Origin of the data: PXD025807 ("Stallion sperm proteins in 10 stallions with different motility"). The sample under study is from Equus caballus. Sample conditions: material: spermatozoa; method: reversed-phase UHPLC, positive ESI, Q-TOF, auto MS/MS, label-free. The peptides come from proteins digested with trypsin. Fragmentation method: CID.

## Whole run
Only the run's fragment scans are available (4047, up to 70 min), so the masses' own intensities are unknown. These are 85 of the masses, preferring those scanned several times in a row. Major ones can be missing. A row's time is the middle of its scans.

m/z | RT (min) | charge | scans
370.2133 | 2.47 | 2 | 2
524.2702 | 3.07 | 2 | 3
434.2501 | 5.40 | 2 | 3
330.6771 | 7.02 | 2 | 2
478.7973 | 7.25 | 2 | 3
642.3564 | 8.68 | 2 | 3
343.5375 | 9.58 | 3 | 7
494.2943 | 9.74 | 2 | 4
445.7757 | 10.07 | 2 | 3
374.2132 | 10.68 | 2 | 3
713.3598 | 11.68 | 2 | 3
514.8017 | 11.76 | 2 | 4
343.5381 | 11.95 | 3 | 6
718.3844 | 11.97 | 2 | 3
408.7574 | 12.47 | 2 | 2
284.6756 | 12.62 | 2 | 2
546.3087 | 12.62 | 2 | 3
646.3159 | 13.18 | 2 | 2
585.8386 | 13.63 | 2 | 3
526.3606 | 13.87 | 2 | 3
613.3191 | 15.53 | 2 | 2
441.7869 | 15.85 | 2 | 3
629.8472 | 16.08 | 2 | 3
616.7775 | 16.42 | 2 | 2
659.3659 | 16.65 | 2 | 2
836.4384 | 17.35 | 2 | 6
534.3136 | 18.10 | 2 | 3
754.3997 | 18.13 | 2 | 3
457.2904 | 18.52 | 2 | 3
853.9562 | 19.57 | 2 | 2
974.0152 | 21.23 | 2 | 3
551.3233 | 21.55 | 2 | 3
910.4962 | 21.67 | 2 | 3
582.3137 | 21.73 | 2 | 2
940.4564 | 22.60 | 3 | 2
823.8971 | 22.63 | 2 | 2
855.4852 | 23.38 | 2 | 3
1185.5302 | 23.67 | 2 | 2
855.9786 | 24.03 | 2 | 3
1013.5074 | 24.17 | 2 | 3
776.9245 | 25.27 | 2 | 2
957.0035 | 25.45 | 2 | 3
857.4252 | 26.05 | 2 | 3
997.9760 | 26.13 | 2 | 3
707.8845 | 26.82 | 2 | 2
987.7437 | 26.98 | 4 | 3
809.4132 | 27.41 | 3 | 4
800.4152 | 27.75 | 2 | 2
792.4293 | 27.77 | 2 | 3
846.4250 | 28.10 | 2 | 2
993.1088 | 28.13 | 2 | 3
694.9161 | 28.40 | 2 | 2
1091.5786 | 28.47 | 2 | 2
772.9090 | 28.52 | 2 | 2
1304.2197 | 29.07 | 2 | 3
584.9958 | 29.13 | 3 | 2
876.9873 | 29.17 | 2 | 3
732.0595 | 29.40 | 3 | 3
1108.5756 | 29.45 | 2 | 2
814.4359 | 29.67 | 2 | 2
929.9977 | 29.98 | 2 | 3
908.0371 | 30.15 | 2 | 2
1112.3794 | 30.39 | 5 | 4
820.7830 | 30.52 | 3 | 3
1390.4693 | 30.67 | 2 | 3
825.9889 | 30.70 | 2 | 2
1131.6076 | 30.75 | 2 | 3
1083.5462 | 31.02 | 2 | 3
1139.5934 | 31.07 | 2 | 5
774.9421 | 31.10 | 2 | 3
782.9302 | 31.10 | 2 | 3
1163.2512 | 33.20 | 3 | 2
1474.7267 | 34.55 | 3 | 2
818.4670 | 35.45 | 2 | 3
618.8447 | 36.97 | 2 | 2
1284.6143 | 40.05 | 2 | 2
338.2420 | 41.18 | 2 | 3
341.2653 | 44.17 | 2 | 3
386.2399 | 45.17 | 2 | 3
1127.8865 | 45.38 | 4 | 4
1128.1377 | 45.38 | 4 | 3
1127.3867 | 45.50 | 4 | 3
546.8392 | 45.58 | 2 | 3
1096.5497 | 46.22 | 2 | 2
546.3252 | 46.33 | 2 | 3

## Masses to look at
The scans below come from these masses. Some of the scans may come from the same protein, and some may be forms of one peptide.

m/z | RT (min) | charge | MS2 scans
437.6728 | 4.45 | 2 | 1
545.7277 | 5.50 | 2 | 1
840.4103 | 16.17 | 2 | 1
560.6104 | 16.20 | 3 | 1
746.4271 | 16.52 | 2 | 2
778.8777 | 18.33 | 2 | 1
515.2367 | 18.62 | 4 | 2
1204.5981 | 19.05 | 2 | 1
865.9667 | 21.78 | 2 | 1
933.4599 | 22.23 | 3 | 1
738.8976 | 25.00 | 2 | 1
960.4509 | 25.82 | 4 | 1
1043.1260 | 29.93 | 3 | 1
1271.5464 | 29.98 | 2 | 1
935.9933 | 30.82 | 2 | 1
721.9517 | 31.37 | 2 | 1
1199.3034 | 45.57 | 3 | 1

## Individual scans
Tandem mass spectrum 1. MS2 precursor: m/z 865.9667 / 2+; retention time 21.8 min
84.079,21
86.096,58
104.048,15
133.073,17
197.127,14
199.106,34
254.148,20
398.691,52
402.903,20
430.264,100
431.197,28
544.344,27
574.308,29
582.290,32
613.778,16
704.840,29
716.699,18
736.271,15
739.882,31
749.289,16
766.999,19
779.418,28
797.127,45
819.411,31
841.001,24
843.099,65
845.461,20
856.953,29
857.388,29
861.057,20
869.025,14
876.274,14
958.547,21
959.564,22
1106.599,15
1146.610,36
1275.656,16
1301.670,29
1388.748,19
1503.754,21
Peak labels: 430.264 is y_4; 845.461 is y_8; 958.547 is y_9; 1146.610 is y_11; 1275.656 is y_12; 1388.748 is y_13; 1503.754 is y_14; 1301.670 is b_12; 856.953 is parent-H2O++; 84.079 is imm. K-NH3; 86.096 is imm. L/I
Candidate: VKDLEGMISSQIPSVK
Confidence in the match: fairly confident
Other candidates: nothing close
Source protein: Transmembrane and coiled-coil domains 2 (TMCO2, A0A3Q2IA66)

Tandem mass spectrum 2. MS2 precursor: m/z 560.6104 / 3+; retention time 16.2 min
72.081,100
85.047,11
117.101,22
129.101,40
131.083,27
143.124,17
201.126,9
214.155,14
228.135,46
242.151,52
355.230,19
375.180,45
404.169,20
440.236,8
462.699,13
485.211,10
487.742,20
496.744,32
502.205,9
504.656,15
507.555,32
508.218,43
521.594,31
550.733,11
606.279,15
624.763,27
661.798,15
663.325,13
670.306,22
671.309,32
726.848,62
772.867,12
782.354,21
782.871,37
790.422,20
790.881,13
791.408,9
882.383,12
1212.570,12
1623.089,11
Peak labels: 882.383 is y_7; 485.211 is y_8++; 606.279 is y_10++; 670.306 is y_11++; 726.848 is y_12++; 790.881 is y_13++; 228.135 is b_2; 375.180 is y_6-H2O++; 661.798 is y_11-NH3++; 782.354 is y_13-NH3++; 663.325 is b_12-NH3++; 355.230 is int LQL; 72.081 is imm. V
Candidate: VQLQLESDEDGKYR
Confidence in the match: fairly confident
Other candidates: nothing close
Source protein: Lipid-binding serum glycoprotein N-terminal domain-containing protein (LOC111769984, A0A9L0SGN5)

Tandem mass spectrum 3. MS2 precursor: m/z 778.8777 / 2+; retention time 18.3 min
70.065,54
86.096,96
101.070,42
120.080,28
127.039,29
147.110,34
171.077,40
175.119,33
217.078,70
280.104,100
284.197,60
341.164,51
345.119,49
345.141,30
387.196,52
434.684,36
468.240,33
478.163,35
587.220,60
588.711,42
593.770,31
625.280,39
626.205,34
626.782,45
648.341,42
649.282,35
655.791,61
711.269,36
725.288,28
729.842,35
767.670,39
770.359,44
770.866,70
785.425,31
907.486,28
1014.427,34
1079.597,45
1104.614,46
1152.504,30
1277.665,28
Peak labels: 1079.597 is y_10; 648.341 is y_12++; 478.163 is b_4; 1014.427 is b_10; 649.282 is b_12++; 1277.665 is y_12-H2O; 345.119 is b_3-H2O; 434.684 is b_8-H2O++; 770.359 is parent-NH3++; 70.065 is imm. P; 86.096 is imm. L/I; 770.866 is parent-NH3++ M+1
Candidate: C[Carbamidomethyl]TTDHISAAGPWLK
Confidence in the match: fairly confident
Other candidates: nothing close
Source protein: Aconitate hydratase, mitochondrial (ACO2, A0A9L0RDF4)

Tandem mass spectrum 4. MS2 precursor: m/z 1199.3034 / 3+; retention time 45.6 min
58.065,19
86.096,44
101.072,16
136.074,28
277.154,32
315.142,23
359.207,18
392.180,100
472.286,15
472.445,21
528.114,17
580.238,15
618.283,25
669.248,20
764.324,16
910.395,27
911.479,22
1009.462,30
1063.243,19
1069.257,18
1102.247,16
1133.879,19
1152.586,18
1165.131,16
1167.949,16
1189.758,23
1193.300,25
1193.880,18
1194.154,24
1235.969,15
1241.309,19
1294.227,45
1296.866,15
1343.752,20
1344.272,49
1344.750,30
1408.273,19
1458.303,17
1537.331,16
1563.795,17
Peak labels: 359.207 is y_3; 472.286 is y_4; 1194.154 is y_21++; 1294.227 is y_23++; 1343.752 is y_24++; 1458.303 is y_26++; 1537.331 is y_28++; 277.154 is b_2; 392.180 is b_3; 580.238 is b_5; 910.395 is b_8; 1009.462 is b_9; 764.324 is b_7-H2O; 1193.300 is parent-H2O+++; 86.096 is imm. L/I; 136.074 is imm. Y
Candidate: YLDMGTTQVSLATIESILMMTLELEKLVLPSR
Confidence in the match: fairly confident
Other candidates: nothing close
Source protein: LRRC37A/B like protein 1 C-terminal domain-containing protein (LOC100063851, A0A9L0T5T2)

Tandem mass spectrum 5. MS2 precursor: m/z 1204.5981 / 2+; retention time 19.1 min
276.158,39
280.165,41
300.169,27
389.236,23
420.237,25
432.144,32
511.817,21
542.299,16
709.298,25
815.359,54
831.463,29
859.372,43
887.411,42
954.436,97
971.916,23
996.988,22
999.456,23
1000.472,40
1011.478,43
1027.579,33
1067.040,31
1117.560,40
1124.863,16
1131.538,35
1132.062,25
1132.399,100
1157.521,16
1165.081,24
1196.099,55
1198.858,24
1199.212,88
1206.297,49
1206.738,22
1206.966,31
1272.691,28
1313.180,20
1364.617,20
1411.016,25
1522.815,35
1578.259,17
Peak labels: 276.158 is y_2; 389.236 is y_3; 831.463 is y_7; 1027.579 is y_9; 1272.691 is y_12; 1522.815 is y_14; 815.359 is b_6; 999.456 is b_8; 1067.040 is b_19++; 1131.538 is b_20++; 1364.617 is b_12-NH3; 1196.099 is parent-NH3++
Candidate: LC[Carbamidomethyl]QHFEALHSGTPVTNNLLEK
Confidence in the match: fairly confident
Other candidates: nothing close
Source protein: Sperm acrosome associated 9 (SPACA9, A0A5F5Q2M0)

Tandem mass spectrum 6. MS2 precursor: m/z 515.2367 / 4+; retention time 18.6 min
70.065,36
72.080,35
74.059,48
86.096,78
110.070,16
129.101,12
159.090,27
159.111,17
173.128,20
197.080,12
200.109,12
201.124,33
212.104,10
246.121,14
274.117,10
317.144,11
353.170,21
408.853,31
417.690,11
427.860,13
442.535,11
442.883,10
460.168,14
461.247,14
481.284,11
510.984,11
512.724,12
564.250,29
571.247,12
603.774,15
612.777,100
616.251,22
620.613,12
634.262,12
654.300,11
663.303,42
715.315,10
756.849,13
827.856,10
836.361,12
Peak labels: 74.059 is y_1++; 461.247 is y_4; 200.109 is y_5+++; 564.250 is y_9++; 612.777 is y_10++; 408.853 is y_10+++; 663.303 is y_11++; 442.535 is y_11+++; 836.361 is y_14++; 201.124 is b_2; 634.262 is b_5; 827.856 is b_14++; 129.101 is y_1-H2O; 603.774 is y_10-H2O++; 654.300 is y_11-H2O++; 616.251 is b_5-H2O; 715.315 is b_6-H2O; 173.128 is a_2; 510.984 is parent-NH3++++; 212.104 is int PN; 246.121 is int SW-CO; 274.117 is int SW; 70.065 is imm. P; 72.080 is imm. V; 86.096 is imm. L/I; 110.070 is imm. H; 159.090 is imm. W
Candidate: ISWC[Carbamidomethyl]SVTPNYDHHGAWK
Confidence in the match: confident
Other candidates: nothing close
Source protein: Seminal plasma protein HSP-1 (P81121)

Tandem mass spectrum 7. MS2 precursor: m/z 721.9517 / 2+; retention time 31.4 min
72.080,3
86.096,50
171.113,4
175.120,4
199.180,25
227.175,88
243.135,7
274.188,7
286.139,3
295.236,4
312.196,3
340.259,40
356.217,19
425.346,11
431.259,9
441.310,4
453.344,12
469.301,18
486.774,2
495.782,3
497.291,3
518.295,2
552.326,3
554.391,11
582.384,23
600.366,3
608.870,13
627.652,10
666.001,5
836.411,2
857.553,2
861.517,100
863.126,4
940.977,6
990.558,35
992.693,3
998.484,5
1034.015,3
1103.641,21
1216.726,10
Peak labels: 175.120 is y_1; 274.188 is y_2; 861.517 is y_7; 431.259 is y_7++; 990.558 is y_8; 495.782 is y_8++; 1103.641 is y_9; 552.326 is y_9++; 1216.726 is y_10; 608.870 is y_10++; 227.175 is b_2; 340.259 is b_3; 453.344 is b_4; 582.384 is b_5; 486.774 is y_8-H2O++; 199.180 is a_2; 425.346 is a_4; 554.391 is a_5; 243.135 is int LE; 356.217 is int ILE; 469.301 is int LILE; 72.080 is imm. V; 86.096 is imm. L/I
Candidate: LLILEPLTLYVR
Confidence in the match: confident
Other candidates: nothing close
Source protein: Lipid-binding serum glycoprotein N-terminal domain-containing protein (LOC111769984, A0A9L0SGN5)

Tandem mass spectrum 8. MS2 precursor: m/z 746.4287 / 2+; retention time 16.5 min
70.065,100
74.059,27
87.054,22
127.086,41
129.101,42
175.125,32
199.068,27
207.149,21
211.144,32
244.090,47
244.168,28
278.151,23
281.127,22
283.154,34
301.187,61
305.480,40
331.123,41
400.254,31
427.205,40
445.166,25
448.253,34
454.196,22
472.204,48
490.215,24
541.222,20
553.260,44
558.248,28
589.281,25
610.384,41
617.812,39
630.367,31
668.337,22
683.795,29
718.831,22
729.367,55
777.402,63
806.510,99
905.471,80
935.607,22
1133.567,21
Peak labels: 244.168 is y_2; 301.187 is y_3; 400.254 is y_4; 610.384 is y_6; 806.510 is y_8; 244.090 is b_2; 331.123 is b_3; 445.166 is b_4; 558.248 is b_5; 129.101 is y_1-H2O; 541.222 is b_5-NH3; 668.337 is b_6-H2O; 87.054 is a_1; 70.065 is imm. P
Candidate: NESNLKPVPIVGPK
Confidence in the match: confident
Other candidates: nothing close
Source protein: Saccharopine dehydrogenase-like oxidoreductase (SCCPDH, F6VHF2)
Likely also present: ASTTEVQSELSSVR, 2+, precursor 747.37. Ions: 448.253 is y_4; 490.215 is b_5; 589.281 is b_6; 777.402 is y_7; 905.471 is y_8

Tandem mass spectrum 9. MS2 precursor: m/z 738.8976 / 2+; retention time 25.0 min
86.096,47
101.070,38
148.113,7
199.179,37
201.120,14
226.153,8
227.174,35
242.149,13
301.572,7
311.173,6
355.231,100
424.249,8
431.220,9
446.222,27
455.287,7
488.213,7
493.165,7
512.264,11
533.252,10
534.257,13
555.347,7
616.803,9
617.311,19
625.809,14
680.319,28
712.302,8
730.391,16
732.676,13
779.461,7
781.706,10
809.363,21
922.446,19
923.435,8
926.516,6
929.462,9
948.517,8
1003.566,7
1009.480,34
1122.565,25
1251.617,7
Peak labels: 446.222 is y_4; 533.252 is y_5; 680.319 is y_6; 809.363 is y_7; 922.446 is y_8; 1009.480 is y_9; 1122.565 is y_10; 625.809 is y_11++; 227.174 is b_2; 355.231 is b_3; 555.347 is b_5; 616.803 is y_11-H2O++; 779.461 is b_7-H2O; 926.516 is b_8-H2O; 199.179 is a_2; 730.391 is parent-NH3++; 201.120 is int LS; 242.149 is int LQ; 86.096 is imm. L/I; 101.070 is imm. Q
Candidate: LLQLSLEFSPDSK
Confidence in the match: confident
Other candidates: nothing close
Source protein: Lipid-binding serum glycoprotein N-terminal domain-containing protein (LOC111769984, A0A9L0SGN5)

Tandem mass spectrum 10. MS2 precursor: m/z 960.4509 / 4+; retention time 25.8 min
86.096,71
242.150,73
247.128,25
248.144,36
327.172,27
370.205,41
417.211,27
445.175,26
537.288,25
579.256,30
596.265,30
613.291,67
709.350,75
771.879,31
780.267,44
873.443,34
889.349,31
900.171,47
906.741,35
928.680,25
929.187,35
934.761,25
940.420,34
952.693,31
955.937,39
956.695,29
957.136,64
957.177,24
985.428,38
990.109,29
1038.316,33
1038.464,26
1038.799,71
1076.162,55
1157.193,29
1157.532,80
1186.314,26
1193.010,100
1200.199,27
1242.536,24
Peak labels: 889.349 is y_7; 445.175 is y_7++; 1193.010 is y_21++; 1242.536 is y_22++; 906.741 is y_24+++; 940.420 is y_25+++; 1038.464 is y_27+++; 1076.162 is y_28+++; 1157.193 is y_30+++; 242.150 is b_3; 370.205 is b_4; 613.291 is b_6; 873.443 is b_8; 596.265 is b_6-NH3; 709.350 is b_7-NH3; 955.937 is parent-H2O++++; 86.096 is imm. L/I; 1038.799 is y_27+++ M+1; 1157.532 is y_30+++ M+1
Candidate: AGLQNELFFTFSVSSIEPEKGPKPC[Carbamidomethyl]ADHNC[Carbamidomethyl]ESSR
Confidence in the match: fairly confident
Other candidates: nothing close
Source protein: Zona pellucida binding protein (ZPBP, A0A3Q2GWC0)

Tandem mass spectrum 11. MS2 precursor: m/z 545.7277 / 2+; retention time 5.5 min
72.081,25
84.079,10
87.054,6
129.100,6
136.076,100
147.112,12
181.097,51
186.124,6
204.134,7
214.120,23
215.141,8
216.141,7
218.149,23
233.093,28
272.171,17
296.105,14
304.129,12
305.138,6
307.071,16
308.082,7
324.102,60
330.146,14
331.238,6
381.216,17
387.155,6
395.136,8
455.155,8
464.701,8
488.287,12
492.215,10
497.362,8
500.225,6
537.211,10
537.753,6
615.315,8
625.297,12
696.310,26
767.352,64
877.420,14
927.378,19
Peak labels: 147.112 is y_1; 218.149 is y_2; 381.216 is y_3; 696.310 is y_6; 767.352 is y_7; 927.378 is y_8; 324.102 is b_2; 395.136 is b_3; 129.100 is y_1-H2O; 296.105 is a_2; 537.211 is parent-NH3++; 84.079 is imm. K-NH3; 136.076 is imm. Y
Candidate: YC[Carbamidomethyl]AAEDYAK
Confidence in the match: confident
Other candidates: nothing close
Source protein: Fibronectin type-II domain-containing protein (LOC100070087, A0A3Q2HNU3)

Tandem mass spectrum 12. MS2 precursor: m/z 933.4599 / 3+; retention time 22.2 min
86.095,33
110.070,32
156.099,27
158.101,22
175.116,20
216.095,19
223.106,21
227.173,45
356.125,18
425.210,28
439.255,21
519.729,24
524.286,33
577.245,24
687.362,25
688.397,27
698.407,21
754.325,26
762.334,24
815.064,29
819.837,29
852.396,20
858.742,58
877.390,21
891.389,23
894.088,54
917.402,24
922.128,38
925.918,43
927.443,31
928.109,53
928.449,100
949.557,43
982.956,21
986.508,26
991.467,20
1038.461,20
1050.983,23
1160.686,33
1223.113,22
Peak labels: nothing assigned
Candidate: unknown

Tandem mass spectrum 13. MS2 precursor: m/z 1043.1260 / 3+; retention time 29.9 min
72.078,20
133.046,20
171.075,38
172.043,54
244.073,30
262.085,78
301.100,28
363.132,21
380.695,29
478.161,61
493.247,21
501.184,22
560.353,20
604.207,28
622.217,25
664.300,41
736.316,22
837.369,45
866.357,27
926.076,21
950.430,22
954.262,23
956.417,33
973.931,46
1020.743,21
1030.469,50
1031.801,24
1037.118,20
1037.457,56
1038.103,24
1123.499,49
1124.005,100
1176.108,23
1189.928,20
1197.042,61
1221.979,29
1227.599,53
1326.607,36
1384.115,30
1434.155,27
Peak labels: 380.695 is y_6++; 664.300 is y_11++; 837.369 is y_14++; 973.931 is y_16++; 1030.469 is y_17++; 1123.499 is y_18++; 1197.042 is y_19++; 262.085 is b_2; 363.132 is b_3; 478.161 is b_4; 622.217 is b_6; 1384.115 is b_24++; 244.073 is b_2-H2O; 604.207 is b_6-H2O; 1037.118 is parent-H2O+++; 1037.457 is parent-NH3+++; 72.078 is imm. V; 1124.005 is y_18++ M+1
Candidate: C[Carbamidomethyl]TTDGSLFWISWC[Carbamidomethyl]SVTTSYDRDGAWR
Confidence in the match: fairly confident
Other candidates: nothing close
Source protein: Fibronectin type-II domain-containing protein (A0A3Q2I719)

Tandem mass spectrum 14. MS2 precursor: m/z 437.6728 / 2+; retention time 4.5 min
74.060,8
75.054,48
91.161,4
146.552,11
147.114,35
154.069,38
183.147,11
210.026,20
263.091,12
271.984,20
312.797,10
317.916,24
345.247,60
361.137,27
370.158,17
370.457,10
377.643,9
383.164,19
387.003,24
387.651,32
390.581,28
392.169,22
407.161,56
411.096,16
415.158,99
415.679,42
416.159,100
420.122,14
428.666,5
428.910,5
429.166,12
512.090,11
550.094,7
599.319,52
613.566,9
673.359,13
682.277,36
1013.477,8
Peak labels: nothing assigned
Candidate: none found

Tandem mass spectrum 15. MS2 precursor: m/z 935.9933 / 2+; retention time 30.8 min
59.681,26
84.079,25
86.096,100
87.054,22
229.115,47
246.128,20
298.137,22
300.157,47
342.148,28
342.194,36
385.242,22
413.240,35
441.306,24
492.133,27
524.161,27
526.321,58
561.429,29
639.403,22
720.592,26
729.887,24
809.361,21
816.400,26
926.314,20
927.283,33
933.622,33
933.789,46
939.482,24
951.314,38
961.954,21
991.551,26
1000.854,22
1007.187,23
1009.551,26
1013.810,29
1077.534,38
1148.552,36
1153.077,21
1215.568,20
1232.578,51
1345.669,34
Peak labels: 816.400 is y_7; 1232.578 is y_11; 1345.669 is y_12; 729.887 is y_13++; 229.115 is b_2; 300.157 is b_3; 413.240 is b_4; 526.321 is b_5; 639.403 is b_6; 1215.568 is y_11-NH3; 385.242 is a_4; 298.137 is int PAE; 86.096 is imm. L/I
Candidate: DLAILLGMLDPAEKDEK
Confidence in the match: fairly confident
Other candidates: nothing close
Source protein: Peroxiredoxin-6 (PRDX6, F7AXI9)

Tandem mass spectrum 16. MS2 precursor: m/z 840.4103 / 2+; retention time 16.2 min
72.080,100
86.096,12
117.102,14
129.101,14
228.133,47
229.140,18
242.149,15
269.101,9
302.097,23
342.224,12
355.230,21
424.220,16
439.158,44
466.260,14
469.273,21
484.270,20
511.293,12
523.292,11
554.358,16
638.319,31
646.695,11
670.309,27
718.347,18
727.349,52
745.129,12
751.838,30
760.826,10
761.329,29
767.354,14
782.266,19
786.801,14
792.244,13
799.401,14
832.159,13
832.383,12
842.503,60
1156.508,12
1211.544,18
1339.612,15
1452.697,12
Peak labels: 523.292 is y_4; 638.319 is y_5; 767.354 is y_6; 1211.544 is y_10; 1339.612 is y_11; 670.309 is y_11++; 1452.697 is y_12; 228.133 is b_2; 469.273 is b_4; 718.347 is y_12-NH3++; 302.097 is int EDG; 355.230 is int LQL; 484.270 is int LQLE; 72.080 is imm. V; 86.096 is imm. L/I
Candidate: VQLQLESDEDGKYR
Confidence in the match: fairly confident
Other candidates: nothing close
Source protein: Lipid-binding serum glycoprotein N-terminal domain-containing protein (LOC111769984, A0A9L0SGN5)

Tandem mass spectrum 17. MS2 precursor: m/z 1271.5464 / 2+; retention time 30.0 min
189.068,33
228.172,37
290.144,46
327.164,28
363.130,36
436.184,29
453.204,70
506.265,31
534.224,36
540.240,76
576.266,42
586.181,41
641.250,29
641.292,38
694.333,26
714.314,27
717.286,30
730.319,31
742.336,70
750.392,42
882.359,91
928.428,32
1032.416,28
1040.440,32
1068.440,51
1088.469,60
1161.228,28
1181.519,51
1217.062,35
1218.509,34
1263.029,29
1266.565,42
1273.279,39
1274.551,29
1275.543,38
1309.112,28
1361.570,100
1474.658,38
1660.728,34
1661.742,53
Peak labels: 290.144 is y_2; 453.204 is y_3; 540.240 is y_4; 641.292 is y_5; 742.336 is y_6; 928.428 is y_8; 1088.469 is y_9; 1274.551 is y_10; 1361.570 is y_11; 1474.658 is y_12; 1660.728 is y_13; 363.130 is b_3; 882.359 is b_8; 1068.440 is b_9; 1181.519 is b_10; 436.184 is y_3-NH3; 717.286 is b_7-H2O; 1040.440 is a_9; 1263.029 is parent-NH3++; 1275.543 is y_10 M+1; 1661.742 is y_13 M+1
Candidate: C[Carbamidomethyl]TTDGSLFWISWC[Carbamidomethyl]SVTTSYDR
Confidence in the match: confident
Other candidates: nothing close
Source protein: Fibronectin type-II domain-containing protein (A0A3Q2I719)

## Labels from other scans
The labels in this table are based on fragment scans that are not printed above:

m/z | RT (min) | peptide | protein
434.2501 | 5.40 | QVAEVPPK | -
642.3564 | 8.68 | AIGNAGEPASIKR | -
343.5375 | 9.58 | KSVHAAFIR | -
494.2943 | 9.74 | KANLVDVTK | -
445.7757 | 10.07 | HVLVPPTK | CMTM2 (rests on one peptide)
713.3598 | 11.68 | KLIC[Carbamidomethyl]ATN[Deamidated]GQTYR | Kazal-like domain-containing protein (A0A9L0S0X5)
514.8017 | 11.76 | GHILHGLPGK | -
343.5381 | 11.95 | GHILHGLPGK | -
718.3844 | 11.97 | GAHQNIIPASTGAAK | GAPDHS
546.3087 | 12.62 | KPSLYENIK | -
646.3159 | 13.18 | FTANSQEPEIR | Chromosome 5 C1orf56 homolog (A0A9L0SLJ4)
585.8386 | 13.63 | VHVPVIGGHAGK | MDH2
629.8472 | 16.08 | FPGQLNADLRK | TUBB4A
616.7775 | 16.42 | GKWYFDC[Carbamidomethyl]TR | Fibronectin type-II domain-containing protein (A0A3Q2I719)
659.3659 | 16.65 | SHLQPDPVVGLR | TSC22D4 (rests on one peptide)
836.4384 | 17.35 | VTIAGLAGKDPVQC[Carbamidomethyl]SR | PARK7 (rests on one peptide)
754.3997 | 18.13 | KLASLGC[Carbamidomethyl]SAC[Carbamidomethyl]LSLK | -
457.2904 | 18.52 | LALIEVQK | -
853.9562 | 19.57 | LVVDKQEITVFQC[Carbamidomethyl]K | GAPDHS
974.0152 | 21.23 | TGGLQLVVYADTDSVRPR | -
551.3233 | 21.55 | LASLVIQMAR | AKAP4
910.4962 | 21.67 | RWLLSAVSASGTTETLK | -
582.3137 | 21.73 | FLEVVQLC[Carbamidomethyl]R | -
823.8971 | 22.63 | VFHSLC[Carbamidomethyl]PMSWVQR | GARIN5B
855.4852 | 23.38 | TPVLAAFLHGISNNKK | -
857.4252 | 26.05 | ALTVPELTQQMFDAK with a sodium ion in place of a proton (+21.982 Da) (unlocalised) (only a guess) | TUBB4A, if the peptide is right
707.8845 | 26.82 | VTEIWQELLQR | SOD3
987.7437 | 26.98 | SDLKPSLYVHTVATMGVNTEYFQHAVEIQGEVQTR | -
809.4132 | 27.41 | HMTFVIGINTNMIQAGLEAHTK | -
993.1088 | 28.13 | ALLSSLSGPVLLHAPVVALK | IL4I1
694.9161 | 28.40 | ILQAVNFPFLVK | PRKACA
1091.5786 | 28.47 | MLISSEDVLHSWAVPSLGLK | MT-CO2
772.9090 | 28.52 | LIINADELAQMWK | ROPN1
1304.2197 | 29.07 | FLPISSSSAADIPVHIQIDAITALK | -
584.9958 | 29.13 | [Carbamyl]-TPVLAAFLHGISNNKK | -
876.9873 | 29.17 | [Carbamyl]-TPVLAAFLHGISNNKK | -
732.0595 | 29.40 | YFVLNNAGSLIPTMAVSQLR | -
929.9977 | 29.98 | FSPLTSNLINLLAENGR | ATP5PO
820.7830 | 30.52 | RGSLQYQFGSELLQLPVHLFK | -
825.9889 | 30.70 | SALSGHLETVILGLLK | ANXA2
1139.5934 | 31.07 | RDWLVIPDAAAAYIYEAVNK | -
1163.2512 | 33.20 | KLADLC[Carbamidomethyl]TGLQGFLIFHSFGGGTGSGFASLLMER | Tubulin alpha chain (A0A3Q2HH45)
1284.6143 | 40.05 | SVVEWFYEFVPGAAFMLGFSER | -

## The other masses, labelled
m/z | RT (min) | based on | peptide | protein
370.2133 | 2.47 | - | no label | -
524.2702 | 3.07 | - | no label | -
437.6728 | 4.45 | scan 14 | no label | -
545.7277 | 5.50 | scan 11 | YC[Carbamidomethyl]AAEDYAK | Fibronectin type-II domain-containing protein (A0A3Q2HNU3)
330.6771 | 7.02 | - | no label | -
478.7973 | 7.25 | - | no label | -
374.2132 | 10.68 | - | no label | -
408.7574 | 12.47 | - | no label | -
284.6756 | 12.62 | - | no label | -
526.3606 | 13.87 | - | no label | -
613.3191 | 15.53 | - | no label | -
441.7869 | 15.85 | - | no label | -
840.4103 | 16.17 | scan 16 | VQLQLESDEDGKYR | Lipid-binding serum glycoprotein N-terminal domain-containing protein (A0A9L0SGN5)
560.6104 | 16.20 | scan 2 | VQLQLESDEDGKYR | Lipid-binding serum glycoprotein N-terminal domain-containing protein (A0A9L0SGN5)
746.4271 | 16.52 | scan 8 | NESNLKPVPIVGPK | SCCPDH
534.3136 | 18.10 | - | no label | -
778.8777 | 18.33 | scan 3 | C[Carbamidomethyl]TTDHISAAGPWLK | ACO2
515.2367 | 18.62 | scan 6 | ISWC[Carbamidomethyl]SVTPNYDHHGAWK | Seminal plasma protein HSP-1 (P81121)
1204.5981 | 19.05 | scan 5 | LC[Carbamidomethyl]QHFEALHSGTPVTNNLLEK | SPACA9
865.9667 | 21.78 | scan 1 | VKDLEGMISSQIPSVK | TMCO2
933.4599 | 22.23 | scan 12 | no label | -
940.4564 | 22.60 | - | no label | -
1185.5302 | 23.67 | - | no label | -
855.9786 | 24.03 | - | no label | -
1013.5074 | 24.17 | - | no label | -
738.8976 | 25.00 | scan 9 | LLQLSLEFSPDSK | Lipid-binding serum glycoprotein N-terminal domain-containing protein (A0A9L0SGN5)
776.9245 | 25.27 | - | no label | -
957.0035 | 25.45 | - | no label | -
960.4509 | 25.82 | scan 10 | AGLQNELFFTFSVSSIEPEKGPKPC[Carbamidomethyl]ADHNC[Carbamidomethyl]ESSR | ZPBP
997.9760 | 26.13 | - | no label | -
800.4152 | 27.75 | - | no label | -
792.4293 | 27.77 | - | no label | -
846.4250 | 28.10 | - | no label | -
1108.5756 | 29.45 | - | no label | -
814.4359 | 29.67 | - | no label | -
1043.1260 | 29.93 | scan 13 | C[Carbamidomethyl]TTDGSLFWISWC[Carbamidomethyl]SVTTSYDRDGAWR | Fibronectin type-II domain-containing protein (A0A3Q2I719)
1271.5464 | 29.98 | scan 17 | C[Carbamidomethyl]TTDGSLFWISWC[Carbamidomethyl]SVTTSYDR | Fibronectin type-II domain-containing protein (A0A3Q2I719)
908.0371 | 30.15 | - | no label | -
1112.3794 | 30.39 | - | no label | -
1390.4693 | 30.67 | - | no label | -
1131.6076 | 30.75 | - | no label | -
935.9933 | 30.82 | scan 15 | DLAILLGMLDPAEKDEK | PRDX6
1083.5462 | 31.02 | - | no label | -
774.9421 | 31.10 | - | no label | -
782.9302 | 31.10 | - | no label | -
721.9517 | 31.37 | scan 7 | LLILEPLTLYVR | Lipid-binding serum glycoprotein N-terminal domain-containing protein (A0A9L0SGN5)
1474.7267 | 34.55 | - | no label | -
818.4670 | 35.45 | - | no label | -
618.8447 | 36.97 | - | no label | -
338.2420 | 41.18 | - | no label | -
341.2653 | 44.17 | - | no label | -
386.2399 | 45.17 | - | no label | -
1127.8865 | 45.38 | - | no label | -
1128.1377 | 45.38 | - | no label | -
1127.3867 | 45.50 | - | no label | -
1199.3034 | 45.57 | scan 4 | YLDMGTTQVSLATIESILMMTLELEKLVLPSR | LRRC37A/B like protein 1 C-terminal domain-containing protein (A0A9L0T5T2)
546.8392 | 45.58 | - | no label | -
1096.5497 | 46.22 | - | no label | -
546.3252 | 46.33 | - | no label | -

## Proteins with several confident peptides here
- Scans 2, 7, 9 and 16: 3 peptides of Lipid-binding serum glycoprotein N-terminal domain-containing protein (LOC111769984, A0A9L0SGN5). These scans cover residues 154-166, 182-193 and 198-211 of its 292 residues.
- Scans 13 and 17: 2 peptides of Fibronectin type-II domain-containing protein (A0A3Q2I719). These scans cover residues 112-137 of its 139 residues.